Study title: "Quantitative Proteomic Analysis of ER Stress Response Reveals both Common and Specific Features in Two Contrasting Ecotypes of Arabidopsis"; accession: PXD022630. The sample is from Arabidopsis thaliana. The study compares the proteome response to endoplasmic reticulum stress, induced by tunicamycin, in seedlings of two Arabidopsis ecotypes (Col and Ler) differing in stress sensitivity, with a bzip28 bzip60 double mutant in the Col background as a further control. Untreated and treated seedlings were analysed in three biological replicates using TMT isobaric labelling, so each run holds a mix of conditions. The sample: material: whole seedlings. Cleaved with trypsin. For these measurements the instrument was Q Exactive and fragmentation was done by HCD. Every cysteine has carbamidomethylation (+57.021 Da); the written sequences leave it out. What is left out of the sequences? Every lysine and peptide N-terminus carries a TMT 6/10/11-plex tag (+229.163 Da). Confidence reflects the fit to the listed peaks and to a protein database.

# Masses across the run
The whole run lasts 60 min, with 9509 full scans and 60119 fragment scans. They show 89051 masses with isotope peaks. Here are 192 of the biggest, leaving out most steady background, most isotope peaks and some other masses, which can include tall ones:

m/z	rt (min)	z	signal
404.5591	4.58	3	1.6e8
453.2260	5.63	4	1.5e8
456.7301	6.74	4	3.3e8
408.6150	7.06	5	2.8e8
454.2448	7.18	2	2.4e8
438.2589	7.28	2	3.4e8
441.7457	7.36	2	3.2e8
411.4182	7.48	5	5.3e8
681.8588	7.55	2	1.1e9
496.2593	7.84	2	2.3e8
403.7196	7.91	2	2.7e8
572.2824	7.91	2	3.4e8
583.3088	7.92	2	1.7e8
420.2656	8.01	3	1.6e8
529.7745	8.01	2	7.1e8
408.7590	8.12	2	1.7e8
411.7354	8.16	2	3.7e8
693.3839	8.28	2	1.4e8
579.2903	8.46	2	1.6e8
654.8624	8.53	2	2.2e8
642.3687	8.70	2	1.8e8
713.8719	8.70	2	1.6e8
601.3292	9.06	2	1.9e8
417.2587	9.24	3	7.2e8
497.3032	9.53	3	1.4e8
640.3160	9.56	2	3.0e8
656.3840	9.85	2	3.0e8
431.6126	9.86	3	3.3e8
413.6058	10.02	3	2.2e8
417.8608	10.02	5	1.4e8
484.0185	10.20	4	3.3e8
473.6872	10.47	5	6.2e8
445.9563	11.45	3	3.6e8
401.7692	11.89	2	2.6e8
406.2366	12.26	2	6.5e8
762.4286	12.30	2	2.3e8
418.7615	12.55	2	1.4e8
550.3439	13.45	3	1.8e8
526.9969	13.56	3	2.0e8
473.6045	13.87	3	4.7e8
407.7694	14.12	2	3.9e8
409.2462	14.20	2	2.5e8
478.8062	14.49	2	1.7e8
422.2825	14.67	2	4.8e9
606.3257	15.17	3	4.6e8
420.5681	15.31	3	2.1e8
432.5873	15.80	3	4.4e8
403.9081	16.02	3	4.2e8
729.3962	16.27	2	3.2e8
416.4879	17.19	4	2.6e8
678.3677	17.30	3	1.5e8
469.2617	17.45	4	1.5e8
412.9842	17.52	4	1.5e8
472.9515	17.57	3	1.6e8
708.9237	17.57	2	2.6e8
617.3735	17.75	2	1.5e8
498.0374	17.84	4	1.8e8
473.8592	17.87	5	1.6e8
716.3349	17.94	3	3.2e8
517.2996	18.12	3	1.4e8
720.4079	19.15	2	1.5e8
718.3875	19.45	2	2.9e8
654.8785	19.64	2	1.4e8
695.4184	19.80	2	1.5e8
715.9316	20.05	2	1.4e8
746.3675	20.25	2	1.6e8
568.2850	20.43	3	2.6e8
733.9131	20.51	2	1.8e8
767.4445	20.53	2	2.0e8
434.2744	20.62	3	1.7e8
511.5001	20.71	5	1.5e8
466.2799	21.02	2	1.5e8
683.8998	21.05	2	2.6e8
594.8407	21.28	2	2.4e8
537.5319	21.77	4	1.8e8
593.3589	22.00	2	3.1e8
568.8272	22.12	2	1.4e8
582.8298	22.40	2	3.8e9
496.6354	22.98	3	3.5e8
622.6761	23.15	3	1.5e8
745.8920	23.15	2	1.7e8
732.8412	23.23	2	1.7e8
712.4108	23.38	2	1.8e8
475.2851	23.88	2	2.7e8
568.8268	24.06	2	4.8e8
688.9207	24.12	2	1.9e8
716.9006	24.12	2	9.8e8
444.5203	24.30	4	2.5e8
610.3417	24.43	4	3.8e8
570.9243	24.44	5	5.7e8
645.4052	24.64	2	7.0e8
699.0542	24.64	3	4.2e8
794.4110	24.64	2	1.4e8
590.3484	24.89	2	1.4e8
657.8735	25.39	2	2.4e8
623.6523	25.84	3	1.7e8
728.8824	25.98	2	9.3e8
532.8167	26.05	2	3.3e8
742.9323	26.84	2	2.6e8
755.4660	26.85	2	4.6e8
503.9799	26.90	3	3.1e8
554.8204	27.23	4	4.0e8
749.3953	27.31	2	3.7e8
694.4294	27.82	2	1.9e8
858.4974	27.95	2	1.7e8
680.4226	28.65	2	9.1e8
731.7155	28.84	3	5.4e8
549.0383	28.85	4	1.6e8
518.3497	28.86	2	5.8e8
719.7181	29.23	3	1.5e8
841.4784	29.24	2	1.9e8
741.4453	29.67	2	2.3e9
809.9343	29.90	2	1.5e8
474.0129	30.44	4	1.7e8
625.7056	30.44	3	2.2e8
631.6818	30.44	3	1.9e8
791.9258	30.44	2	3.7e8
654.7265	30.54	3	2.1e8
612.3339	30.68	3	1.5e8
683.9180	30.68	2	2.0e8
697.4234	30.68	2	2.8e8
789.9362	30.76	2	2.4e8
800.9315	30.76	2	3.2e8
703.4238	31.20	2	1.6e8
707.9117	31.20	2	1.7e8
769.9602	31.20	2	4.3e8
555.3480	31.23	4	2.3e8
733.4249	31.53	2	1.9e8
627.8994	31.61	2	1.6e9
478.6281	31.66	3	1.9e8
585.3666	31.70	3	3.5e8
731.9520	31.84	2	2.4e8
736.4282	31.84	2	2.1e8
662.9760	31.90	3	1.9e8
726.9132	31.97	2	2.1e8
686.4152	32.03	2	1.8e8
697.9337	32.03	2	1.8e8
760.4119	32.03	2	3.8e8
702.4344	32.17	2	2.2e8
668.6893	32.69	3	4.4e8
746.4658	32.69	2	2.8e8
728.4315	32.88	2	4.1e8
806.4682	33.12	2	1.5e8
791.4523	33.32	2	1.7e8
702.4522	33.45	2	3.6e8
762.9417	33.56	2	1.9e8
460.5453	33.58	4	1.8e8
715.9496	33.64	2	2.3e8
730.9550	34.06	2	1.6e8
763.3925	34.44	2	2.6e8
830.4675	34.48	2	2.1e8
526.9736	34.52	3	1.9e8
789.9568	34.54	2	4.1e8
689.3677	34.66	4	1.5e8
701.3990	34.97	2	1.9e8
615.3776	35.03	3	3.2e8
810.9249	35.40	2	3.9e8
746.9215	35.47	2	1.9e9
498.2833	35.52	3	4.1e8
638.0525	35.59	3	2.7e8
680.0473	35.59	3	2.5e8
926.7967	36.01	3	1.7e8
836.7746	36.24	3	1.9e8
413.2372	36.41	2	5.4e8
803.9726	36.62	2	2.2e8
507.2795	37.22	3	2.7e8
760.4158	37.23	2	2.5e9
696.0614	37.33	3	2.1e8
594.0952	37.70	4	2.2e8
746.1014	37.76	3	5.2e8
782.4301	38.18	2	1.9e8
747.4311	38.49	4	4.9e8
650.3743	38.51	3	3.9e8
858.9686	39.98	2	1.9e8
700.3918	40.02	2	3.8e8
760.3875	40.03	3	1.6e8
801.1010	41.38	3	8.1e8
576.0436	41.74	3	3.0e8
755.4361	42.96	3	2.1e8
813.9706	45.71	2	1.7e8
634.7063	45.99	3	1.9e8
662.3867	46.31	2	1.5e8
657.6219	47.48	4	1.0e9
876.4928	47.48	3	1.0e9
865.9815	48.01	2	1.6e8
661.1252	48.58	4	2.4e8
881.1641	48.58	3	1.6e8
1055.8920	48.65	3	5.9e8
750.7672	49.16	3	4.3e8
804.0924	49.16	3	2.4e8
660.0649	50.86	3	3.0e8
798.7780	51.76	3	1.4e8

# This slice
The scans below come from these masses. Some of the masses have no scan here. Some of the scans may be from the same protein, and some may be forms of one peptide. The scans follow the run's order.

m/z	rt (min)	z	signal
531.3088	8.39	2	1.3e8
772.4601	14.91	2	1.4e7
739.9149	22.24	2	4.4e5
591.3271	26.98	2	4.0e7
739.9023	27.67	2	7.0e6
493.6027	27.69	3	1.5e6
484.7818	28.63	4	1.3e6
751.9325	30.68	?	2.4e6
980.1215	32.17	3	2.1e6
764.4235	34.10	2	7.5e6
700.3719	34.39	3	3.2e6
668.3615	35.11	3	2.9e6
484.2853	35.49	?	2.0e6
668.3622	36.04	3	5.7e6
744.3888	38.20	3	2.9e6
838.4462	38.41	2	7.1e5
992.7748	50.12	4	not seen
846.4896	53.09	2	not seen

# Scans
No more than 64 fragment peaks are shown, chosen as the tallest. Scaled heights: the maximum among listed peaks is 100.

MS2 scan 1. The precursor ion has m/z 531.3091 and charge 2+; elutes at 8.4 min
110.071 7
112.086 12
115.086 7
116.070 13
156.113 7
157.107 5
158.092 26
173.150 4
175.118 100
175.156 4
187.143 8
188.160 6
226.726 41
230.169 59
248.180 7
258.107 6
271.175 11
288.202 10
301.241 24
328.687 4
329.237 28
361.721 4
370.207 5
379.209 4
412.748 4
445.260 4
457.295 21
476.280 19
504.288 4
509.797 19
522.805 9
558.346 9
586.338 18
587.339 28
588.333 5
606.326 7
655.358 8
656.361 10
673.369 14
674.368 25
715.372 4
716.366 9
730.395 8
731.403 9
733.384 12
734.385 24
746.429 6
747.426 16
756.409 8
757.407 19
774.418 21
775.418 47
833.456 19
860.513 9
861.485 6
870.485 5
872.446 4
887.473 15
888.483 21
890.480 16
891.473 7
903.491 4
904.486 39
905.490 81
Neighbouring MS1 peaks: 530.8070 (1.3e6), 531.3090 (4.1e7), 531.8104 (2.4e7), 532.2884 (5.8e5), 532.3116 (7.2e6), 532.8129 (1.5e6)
Annotation:
112.086 → R-17 immonium
157.107 → y1-18
158.092 → y1-17
175.118 → y1
230.169 → cleaved tag
271.175 → y2-17
288.202 → y2
301.241 → a1
329.237 → b1
457.295 → b2
476.280 → y4
558.346 → a3
586.338 → b3
655.358 → b4-18
673.369 → b4
715.372 → y6-18
733.384 → y6
746.429 → a5
756.409 → b5-18
774.418 → b5
First choice: VQESTLR [99%]
Protein: EP1-like glycoprotein 3 (At1g78850, Q9ZVA4)

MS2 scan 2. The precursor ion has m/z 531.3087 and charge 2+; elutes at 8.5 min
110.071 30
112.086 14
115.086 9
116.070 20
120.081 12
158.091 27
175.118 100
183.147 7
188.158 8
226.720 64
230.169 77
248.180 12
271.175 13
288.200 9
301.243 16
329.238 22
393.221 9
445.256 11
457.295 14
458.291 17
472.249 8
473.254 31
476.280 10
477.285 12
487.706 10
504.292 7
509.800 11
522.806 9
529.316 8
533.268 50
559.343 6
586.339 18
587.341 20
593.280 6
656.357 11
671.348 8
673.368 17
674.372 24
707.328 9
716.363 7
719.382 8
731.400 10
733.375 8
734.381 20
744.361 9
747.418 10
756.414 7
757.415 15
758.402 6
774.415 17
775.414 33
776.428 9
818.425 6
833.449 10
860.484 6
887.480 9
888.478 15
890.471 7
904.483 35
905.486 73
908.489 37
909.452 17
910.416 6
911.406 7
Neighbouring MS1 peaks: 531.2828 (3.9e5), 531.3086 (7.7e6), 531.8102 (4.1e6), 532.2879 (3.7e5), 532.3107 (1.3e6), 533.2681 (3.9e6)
Same precursor as scan 1 and at about the same time. Recurring here: scan 1's b2, b3, b4, b5, y1, y2, y4 and y6.
Annotation:
112.086 → R-17 immonium
158.091 → y1-17
175.118 → y1
230.169 → cleaved tag
271.175 → y2-17
288.200 → y2
301.243 → a1
329.238 → b1
457.295 → b2
476.280 → y4
586.339 → b3
673.368 → b4
733.375 → y6
756.414 → b5-18
774.415 → b5
First choice: VQESTLR [99%]
Protein: EP1-like glycoprotein 3 (At1g78850, Q9ZVA4)

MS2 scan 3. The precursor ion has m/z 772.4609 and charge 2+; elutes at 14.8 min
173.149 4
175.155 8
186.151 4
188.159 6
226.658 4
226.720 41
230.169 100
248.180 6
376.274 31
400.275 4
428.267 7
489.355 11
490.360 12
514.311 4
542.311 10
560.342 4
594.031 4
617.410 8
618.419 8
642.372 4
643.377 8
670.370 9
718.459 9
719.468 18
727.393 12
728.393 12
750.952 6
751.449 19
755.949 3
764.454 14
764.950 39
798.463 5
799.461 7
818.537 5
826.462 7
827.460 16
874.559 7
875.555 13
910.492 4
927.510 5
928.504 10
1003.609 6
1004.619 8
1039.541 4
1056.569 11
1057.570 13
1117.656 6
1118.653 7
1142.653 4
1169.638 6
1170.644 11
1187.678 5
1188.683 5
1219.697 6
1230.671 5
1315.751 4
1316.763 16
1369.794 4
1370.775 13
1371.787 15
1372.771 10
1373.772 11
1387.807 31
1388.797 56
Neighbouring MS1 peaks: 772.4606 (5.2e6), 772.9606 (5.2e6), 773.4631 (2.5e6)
Annotation:
230.169 → cleaved tag
376.274 → y1
400.275 → a2
428.267 → b2
489.355 → y2
514.311 → a3
542.311 → b3
617.410 → y3
642.372 → a4
670.370 → b4
718.459 → y4
727.393 → b5
798.463 → a6
826.462 → b6
874.559 → y6
910.492 → b7-17
927.510 → b7
First choice: PTNQGVTQLK [99%]
Protein: Large ribosomal subunit protein eL15z (RPL15A, O23515) (or a close relative)

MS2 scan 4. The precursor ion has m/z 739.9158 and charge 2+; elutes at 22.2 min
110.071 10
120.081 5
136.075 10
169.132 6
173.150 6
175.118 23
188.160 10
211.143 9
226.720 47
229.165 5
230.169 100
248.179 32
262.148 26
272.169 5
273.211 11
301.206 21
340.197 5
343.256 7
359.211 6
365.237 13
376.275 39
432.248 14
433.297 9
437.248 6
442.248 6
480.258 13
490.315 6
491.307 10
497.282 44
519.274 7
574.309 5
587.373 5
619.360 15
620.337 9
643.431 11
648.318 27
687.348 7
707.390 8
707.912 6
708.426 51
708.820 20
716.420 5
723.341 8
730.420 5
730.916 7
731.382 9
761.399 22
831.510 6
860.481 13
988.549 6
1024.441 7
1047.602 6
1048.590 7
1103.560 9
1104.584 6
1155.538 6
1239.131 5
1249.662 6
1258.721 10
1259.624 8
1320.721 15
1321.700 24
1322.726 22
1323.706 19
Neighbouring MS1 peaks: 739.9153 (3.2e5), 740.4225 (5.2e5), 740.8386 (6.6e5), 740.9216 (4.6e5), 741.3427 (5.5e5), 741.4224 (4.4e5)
Annotation:
230.169 → cleaved tag
273.211 → a1
301.206 → b1
376.275 → y1
432.248 → b2
491.307 → y2
519.274 → b3
619.360 → y3
648.318 → b4
730.916 → precursor-18^2
731.382 → precursor-17^2
761.399 → b5
831.510 → y5
860.481 → b6
988.549 → b7
1047.602 → y7
1048.590 → y7 13C
1103.560 → b8
First choice: AMSELVQDK [99%]
Protein: Glycerol-3-phosphate acyltransferase, chloroplastic (ATS1, Q43307)

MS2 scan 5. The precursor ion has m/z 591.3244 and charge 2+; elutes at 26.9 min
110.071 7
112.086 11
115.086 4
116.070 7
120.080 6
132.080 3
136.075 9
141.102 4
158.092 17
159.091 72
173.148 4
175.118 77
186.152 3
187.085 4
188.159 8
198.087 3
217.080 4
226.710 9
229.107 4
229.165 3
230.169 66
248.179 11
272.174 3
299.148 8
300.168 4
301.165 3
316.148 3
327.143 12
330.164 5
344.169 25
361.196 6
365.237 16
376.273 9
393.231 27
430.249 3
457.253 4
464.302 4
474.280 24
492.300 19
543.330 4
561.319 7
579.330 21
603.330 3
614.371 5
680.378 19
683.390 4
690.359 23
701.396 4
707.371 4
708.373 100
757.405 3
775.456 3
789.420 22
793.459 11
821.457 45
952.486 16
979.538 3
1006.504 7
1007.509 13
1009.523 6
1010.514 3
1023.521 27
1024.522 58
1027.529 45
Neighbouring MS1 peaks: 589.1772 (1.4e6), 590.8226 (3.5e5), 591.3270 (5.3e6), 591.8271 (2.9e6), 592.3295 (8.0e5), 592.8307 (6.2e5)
Annotation:
112.086 → R-17 immonium
136.075 → Y immonium
158.092 → y1-17
159.091 → W immonium
175.118 → y1
217.080 → SE internal
230.169 → cleaved tag
272.174 → LW-28 internal
300.168 → LW internal
316.148 → VSE internal
330.164 → SEL internal
344.169 → y2-17
361.196 → y2
365.237 → a1
393.231 → b1
457.253 → y3-17
464.302 → a2
474.280 → y3
492.300 → b2
561.319 → b3-18
579.330 → b3
680.378 → a4
690.359 → y5
708.373 → b4
789.420 → y6
793.459 → a5
821.457 → b5
First choice: YVSELWR [99%]
Protein: Large ribosomal subunit protein eL15z (RPL15A, O23515) (or a close relative)

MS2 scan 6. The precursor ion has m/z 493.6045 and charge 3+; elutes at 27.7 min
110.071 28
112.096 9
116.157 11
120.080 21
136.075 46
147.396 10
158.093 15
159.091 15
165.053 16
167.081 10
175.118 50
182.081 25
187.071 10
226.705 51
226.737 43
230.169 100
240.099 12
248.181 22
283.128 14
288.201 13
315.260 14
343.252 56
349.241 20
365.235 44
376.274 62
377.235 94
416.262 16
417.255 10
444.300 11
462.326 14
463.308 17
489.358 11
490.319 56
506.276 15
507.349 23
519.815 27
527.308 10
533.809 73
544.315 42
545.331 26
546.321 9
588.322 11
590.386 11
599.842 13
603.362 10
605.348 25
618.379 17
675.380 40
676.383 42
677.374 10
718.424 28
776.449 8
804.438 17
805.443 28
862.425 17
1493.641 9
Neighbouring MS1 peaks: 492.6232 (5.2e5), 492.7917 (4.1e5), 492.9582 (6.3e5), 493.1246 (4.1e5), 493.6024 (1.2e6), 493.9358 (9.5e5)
Annotation:
120.080 → F immonium
158.093 → y1-17
175.118 → y1
230.169 → cleaved tag
288.201 → y2
349.241 → a1
377.235 → b1
416.262 → y3
462.326 → a2
490.319 → b2
544.315 → y4
590.386 → a3
618.379 → b3
776.449 → a5
804.438 → b5
First choice: FLQGEMQQLR [99%]
Protein: Microtubule-associated protein 70-1 (MAP70.1, Q9C9X0) (or a close relative)

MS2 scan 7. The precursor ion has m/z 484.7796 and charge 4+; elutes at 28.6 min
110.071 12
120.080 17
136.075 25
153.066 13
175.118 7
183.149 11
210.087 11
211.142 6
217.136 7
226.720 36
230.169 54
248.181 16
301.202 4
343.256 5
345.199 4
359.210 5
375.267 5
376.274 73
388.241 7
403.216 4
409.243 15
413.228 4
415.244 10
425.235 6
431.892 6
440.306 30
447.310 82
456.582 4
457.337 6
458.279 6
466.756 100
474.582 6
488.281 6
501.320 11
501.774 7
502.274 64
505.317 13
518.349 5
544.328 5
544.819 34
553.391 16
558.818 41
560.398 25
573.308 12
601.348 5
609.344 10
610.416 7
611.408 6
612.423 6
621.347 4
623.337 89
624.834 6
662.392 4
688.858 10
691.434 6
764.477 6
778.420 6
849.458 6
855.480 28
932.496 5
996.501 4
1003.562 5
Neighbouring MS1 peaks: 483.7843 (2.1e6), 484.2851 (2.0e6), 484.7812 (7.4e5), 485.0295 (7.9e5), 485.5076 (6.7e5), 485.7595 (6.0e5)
Annotation:
230.169 → cleaved tag
345.199 → b1
376.274 → y1
409.243 → b3^2
447.310 → y2
458.279 → y6-18^2
466.756 → b4^2
502.274 → b5^2
558.818 → b6^2
560.398 → y3
623.337 → b7^2
688.858 → b8^2
691.434 → y4
932.496 → b4
First choice: DKDDAIEMLAK [99%]
Protein: Microtubule-associated protein 70-1 (MAP70.1, Q9C9X0) (or a close relative)

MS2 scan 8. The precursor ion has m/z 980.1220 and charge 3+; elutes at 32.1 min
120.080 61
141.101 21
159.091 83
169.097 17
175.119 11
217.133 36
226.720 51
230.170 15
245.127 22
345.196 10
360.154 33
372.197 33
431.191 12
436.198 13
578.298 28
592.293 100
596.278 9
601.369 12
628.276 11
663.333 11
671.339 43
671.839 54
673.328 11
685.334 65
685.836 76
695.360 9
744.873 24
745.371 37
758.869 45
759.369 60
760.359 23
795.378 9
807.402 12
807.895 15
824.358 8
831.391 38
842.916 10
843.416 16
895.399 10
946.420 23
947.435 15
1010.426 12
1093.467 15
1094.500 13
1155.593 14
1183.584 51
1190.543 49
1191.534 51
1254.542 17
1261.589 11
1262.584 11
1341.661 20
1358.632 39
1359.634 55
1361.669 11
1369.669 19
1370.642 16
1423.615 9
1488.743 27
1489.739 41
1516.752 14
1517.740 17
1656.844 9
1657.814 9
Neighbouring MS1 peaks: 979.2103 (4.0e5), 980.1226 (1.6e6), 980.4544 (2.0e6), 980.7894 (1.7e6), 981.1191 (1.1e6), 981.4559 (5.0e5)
Annotation:
120.080 → F immonium
159.091 → W immonium
175.119 → y1
230.170 → cleaved tag
345.196 → b1
360.154 → y6-18^2
372.197 → y3-64
431.191 → APFD internal
436.198 → y3
592.293 → b9^2
673.328 → y6-64
685.334 → b10^2
685.836 → b10^2 13C
695.360 → b4-17
758.869 → b11^2
759.369 → b11^2 13C
760.359 → y7-64
807.402 → b12^2
807.895 → b12^2 13C
824.358 → y7
831.391 → y8-64
842.916 → b13^2
843.416 → b13^2 13C
895.399 → y8
946.420 → y9-64
947.435 → y9-64 13C
1010.426 → y9
1155.593 → a9
1183.584 → b9
1190.543 → y11-64
1191.534 → y11-64 13C
1254.542 → y11
1261.589 → y12-64
1262.584 → y12-64 13C
1341.661 → a10
1358.632 → y13-64
1359.634 → y13-64 13C
1369.669 → b10
1488.743 → a11
1489.739 → a11 13C
1516.752 → b11
1517.740 → b11 13C
First choice: DRPNPSTGEWFPAPFDASSVDNM(ox)R [90%]
Protein: Glycerol-3-phosphate acyltransferase, chloroplastic (ATS1, Q43307)

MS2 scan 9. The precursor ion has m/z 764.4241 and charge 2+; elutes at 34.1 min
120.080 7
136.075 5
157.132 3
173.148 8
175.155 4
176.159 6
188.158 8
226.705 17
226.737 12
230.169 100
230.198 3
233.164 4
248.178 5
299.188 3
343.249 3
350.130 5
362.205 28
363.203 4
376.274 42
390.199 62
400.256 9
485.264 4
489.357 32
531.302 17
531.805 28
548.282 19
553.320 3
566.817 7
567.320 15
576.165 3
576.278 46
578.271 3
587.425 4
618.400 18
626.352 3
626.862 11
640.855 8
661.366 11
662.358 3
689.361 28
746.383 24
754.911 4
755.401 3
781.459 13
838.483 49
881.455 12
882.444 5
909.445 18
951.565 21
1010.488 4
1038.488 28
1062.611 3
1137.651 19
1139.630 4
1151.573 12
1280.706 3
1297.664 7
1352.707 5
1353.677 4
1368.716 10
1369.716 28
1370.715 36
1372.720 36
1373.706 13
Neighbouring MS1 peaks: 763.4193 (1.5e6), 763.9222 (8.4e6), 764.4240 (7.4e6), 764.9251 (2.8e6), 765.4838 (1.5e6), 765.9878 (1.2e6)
Annotation:
136.075 → Y immonium
230.169 → cleaved tag
350.130 → GYE internal
362.205 → a1
363.203 → a1 13C
376.274 → y1
390.199 → b1
489.357 → y2
548.282 → a2
576.278 → b2
618.400 → y3
661.366 → a3
662.358 → a3 13C
689.361 → b3
746.383 → b4
754.911 → precursor-18^2
755.401 → precursor-18^2 13C
781.459 → y4
838.483 → y5
881.455 → a5
882.444 → a5 13C
909.445 → b5
951.565 → y6
1010.488 → a6
1038.488 → b6
1137.651 → y7
1151.573 → b7
First choice: CWLGYELK with an M+1 precursor [99%]
Protein: EP1-like glycoprotein 3 (At1g78850, Q9ZVA4) (or a close relative)

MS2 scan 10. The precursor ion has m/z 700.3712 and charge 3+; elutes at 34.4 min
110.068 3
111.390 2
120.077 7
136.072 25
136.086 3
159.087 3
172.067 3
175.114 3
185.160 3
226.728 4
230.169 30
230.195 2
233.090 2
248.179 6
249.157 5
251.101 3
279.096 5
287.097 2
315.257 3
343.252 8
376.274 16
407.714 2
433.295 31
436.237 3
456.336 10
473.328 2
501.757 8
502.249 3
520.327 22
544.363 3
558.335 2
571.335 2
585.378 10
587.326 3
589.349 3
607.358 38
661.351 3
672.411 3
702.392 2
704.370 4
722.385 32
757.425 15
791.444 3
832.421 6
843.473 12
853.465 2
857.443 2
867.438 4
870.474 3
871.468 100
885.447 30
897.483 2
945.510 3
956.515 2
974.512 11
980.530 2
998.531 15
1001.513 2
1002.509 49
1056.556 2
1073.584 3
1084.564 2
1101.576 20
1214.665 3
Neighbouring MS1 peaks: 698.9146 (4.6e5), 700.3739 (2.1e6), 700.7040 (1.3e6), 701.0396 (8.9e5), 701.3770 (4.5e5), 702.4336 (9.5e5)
Annotation:
172.067 → GN internal
230.169 → cleaved tag
251.101 → YD-28 internal
279.096 → YD internal
287.097 → N(deam)GN internal
315.257 → a1
343.252 → b1
376.274 → y1
433.295 → y2
456.336 → b2
520.327 → y3
585.378 → b3
589.349 → y4-18
607.358 → y4
704.370 → y5-18
722.385 → y5
757.425 → b5
843.473 → a6
853.465 → b6-18
867.438 → y6-18
871.468 → b6
885.447 → y6
974.512 → a7
998.531 → y7
1002.509 → b7
1073.584 → a8
1101.576 → b8
1214.665 → b9
First choice: ILEN(deam)GNMVIYDSSGK [95%]
Protein: EP1-like glycoprotein 3 (At1g78850, Q9ZVA4)

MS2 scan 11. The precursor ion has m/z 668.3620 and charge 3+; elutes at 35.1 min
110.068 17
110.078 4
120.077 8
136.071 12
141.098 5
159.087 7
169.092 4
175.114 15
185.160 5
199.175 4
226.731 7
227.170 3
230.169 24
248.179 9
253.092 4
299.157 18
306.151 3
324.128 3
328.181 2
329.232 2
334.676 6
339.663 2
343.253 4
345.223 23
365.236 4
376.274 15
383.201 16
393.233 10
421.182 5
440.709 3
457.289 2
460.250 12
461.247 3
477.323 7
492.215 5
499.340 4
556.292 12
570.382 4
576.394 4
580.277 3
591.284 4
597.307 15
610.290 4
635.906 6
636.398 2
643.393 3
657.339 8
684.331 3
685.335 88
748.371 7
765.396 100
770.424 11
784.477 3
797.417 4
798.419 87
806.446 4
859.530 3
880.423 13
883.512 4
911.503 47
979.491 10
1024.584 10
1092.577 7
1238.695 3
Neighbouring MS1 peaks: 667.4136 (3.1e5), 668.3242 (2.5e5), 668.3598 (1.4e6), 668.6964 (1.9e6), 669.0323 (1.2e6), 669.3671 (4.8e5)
Annotation:
169.092 → PA internal
199.175 → II-28 internal
227.170 → II internal
230.169 → cleaved tag
253.092 → HN(deam) internal
299.157 → y5^2
306.151 → PAH internal
324.128 → AHN(deam) internal
328.181 → LVD internal
334.676 → y6^2
345.223 → y3
365.236 → a1
383.201 → y7^2
393.233 → b1
421.182 → DPAH internal
460.250 → y4
461.247 → y4 13C
492.215 → PAHN(deam)A internal
556.292 → b2
580.277 → y5-17
591.284 → PAHN(deam)AV internal
597.307 → y5
657.339 → a3
685.335 → b3
748.371 → y7-17
765.396 → y7
770.424 → a4
797.417 → y14-17^2
798.419 → b4
880.423 → y8
883.512 → a5
911.503 → b5
979.491 → y9
1024.584 → b6
1092.577 → y10
First choice: YYEIILVDPAHN(deam)AVR [99%]
Protein: Large ribosomal subunit protein eL15z (RPL15A, O23515) (or a close relative)

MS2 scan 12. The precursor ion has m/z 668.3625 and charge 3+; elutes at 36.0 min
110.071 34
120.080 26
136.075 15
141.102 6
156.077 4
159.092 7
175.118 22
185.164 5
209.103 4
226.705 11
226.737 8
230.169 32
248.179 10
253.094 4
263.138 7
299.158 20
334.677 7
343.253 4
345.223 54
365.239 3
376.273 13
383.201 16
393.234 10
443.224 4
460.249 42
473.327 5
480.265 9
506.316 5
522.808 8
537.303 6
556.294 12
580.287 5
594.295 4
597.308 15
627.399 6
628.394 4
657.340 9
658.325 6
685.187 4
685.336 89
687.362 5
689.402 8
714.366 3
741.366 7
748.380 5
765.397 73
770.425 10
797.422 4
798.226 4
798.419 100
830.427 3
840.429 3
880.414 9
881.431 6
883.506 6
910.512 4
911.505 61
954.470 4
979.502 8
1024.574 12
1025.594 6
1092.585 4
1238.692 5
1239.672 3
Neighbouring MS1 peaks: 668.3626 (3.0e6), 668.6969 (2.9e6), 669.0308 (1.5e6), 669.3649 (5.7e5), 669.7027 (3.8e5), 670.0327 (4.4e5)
Same precursor as scan 11. Shared peaks include scan 11's b5, y3, y4, y5, y5^2, y6^2, y7 and y7^2.
Annotation:
110.071 → H immonium
136.075 → Y immonium
175.118 → y1
209.103 → AH internal
230.169 → cleaved tag
253.094 → HN(deam) internal
299.158 → y5^2
334.677 → y6^2
345.223 → y3
365.239 → a1
383.201 → y7^2
393.234 → b1
443.224 → y4-17
460.249 → y4
556.294 → b2
597.308 → y5
657.340 → a3
685.336 → b3
765.397 → y7
770.425 → a4
798.419 → b4
883.506 → a5
911.505 → b5
1238.692 → b8
First choice: YYEIILVDPAHN(deam)AVR [98%]
Protein: Large ribosomal subunit protein eL15z (RPL15A, O23515) (or a close relative)

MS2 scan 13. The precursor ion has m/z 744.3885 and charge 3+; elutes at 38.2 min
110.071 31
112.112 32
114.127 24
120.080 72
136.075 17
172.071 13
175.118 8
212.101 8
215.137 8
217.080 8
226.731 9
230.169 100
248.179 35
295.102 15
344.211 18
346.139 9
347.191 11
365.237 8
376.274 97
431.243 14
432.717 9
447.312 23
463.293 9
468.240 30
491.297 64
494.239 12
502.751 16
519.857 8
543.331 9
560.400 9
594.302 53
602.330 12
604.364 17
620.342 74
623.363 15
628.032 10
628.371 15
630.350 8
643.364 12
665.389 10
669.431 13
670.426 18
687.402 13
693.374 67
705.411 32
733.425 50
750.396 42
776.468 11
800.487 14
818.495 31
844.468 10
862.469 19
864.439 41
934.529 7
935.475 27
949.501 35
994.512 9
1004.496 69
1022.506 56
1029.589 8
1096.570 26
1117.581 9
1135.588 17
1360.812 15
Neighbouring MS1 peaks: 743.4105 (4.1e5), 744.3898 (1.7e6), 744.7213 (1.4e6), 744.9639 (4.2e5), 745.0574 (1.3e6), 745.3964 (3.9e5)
Annotation:
120.080 → F immonium
136.075 → Y immonium
172.071 → GN internal
217.080 → SE internal
230.169 → cleaved tag
344.211 → b1
376.274 → y1
431.243 → b2
491.297 → y2
594.302 → b3
602.330 → y3-18
620.342 → y3
665.389 → a4
693.374 → b4
733.425 → y4
750.396 → b5
862.469 → y5
864.439 → b6
935.475 → b7
949.501 → y6
994.512 → a8
1004.496 → b8-18
1022.506 → b8
1096.570 → y7
1117.581 → b9-18
1135.588 → b9
First choice: NSYVGNASIFSELEDK [99%]
Protein: Glycerol-3-phosphate acyltransferase, chloroplastic (ATS1, Q43307)

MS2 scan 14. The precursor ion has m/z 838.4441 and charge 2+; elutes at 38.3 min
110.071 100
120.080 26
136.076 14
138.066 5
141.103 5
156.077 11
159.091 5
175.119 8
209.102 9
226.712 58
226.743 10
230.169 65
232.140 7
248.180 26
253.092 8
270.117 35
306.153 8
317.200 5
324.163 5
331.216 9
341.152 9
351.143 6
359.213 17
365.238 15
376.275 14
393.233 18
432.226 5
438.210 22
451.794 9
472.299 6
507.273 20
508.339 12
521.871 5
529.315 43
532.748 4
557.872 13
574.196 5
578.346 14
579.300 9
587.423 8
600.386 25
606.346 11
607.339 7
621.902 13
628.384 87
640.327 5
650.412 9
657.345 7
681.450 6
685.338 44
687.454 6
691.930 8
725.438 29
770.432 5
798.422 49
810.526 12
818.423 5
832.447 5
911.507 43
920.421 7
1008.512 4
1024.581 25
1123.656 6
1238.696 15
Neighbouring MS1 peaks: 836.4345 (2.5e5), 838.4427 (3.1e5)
Compared with scan 11, this peptide measures about 327.19 Da lighter. Recurring here: scan 11's b1, b3, b4, b5 and b6. Shifted by that mass: that scan's y5 to 270.117 (y2 here), y7 to 438.210 (y4 here).
Annotation:
110.071 → H immonium
136.076 → Y immonium
230.169 → cleaved tag
253.092 → y2-17
270.117 → y2
306.153 → PAH internal
341.152 → y3
365.238 → a1
393.233 → b1
438.210 → y4
657.345 → a3
685.338 → b3
770.432 → a4
798.422 → b4
911.507 → b5
1024.581 → b6
1123.656 → b7
1238.696 → b8
First choice: YYEIILVDPAHN [99%]
Protein: Large ribosomal subunit protein eL15z (RPL15A, O23515) (or a close relative)

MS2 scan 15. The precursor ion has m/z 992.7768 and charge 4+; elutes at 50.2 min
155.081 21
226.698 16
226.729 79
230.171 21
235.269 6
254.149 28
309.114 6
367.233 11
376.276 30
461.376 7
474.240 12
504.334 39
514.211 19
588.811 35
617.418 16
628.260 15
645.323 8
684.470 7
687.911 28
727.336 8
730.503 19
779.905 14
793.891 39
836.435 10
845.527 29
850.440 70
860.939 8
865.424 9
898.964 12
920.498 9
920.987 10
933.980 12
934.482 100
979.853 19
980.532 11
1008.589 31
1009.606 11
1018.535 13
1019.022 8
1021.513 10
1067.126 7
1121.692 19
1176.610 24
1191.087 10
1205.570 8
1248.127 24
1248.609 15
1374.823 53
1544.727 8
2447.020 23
Annotation:
155.081 → PG internal
230.171 → cleaved tag
254.149 → VPG internal
367.233 → PGVL internal
376.276 → y1
474.240 → b2
504.334 → y2
514.211 → PATED internal
588.811 → b6^2
617.418 → y3
628.260 → PATEDN internal
645.323 → PGVLYD internal
687.911 → y10^2
730.503 → y4
793.891 → b10^2
845.527 → y5
850.440 → b11^2
898.964 → b12^2
934.482 → b13^2
1008.589 → y6
1009.606 → y6 13C
1018.535 → b15^2
1019.022 → b15^2 13C
1121.692 → y7
1176.610 → b6
1191.087 → b18^2
1248.127 → b19^2
1248.609 → b19^2 13C
1374.823 → y10
First choice: EDSEEKPPSELPAPATEDNVPGVLYDLLQK [99%]
Protein: Microtubule-associated protein 70-1 (MAP70.1, Q9C9X0)

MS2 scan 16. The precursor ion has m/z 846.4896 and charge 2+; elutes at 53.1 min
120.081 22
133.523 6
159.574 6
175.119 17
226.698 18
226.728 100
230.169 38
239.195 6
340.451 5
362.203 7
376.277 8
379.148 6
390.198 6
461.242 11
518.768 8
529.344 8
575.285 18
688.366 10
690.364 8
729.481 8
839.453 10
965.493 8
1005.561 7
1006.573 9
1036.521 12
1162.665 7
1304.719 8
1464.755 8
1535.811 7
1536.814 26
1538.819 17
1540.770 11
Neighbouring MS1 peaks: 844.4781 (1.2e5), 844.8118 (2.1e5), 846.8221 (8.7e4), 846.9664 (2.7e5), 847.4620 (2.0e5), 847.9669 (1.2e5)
Annotation: -
First choice: no confident match

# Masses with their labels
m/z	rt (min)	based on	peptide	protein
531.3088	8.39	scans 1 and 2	VQESTLR	At1g78850
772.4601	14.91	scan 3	PTNQGVTQLK	RPL15A (or a close relative)
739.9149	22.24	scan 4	AMSELVQDK	ATS1
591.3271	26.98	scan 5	YVSELWR	RPL15A (or a close relative)
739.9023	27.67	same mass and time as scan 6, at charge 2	FLQGEMQQLR	MAP70.1 (or a close relative)
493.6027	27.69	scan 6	FLQGEMQQLR	MAP70.1 (or a close relative)
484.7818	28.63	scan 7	DKDDAIEMLAK	MAP70.1 (or a close relative)
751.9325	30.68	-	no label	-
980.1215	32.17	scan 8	DRPNPSTGEWFPAPFDASSVDNM(ox)R	ATS1
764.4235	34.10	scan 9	CWLGYELK with an M+1 precursor	At1g78850 (or a close relative)
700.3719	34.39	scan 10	ILEN(deam)GNMVIYDSSGK	At1g78850
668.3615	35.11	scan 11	YYEIILVDPAHN(deam)AVR	RPL15A (or a close relative)
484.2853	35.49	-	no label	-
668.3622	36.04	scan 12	YYEIILVDPAHN(deam)AVR	RPL15A (or a close relative)
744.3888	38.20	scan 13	NSYVGNASIFSELEDK	ATS1
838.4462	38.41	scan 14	YYEIILVDPAHN	RPL15A (or a close relative)
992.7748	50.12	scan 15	EDSEEKPPSELPAPATEDNVPGVLYDLLQK	MAP70.1
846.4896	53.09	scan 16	no label	-

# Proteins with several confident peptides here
- Scans 1, 2, 9 and 10: 3 peptides of EP1-like glycoprotein 3 (At1g78850, Q9ZVA4). These scans cover residues 82-88, 138-152 and 409-416 of its 441 residues. 1 of the peptides could also come from a close relative.
- Scans 3, 5, 11, 12 and 14: 4 peptides of Large ribosomal subunit protein eL15z (RPL15A, O23515). These scans cover residues 6-12, 84-93 and 129-143 of its 204 residues. Each could also come from a close relative.
- Scans 4, 8 and 13: 3 peptides of Glycerol-3-phosphate acyltransferase, chloroplastic (ATS1, Q43307). These scans cover residues 63-71, 201-216 and 326-349 of its 459 residues.
- Scans 6, 7 and 15: 3 peptides of Microtubule-associated protein 70-1 (MAP70.1, Q9C9X0). These scans cover residues 344-353, 494-523 and 541-551 of its 622 residues. 2 of the peptides could also come from a close relative.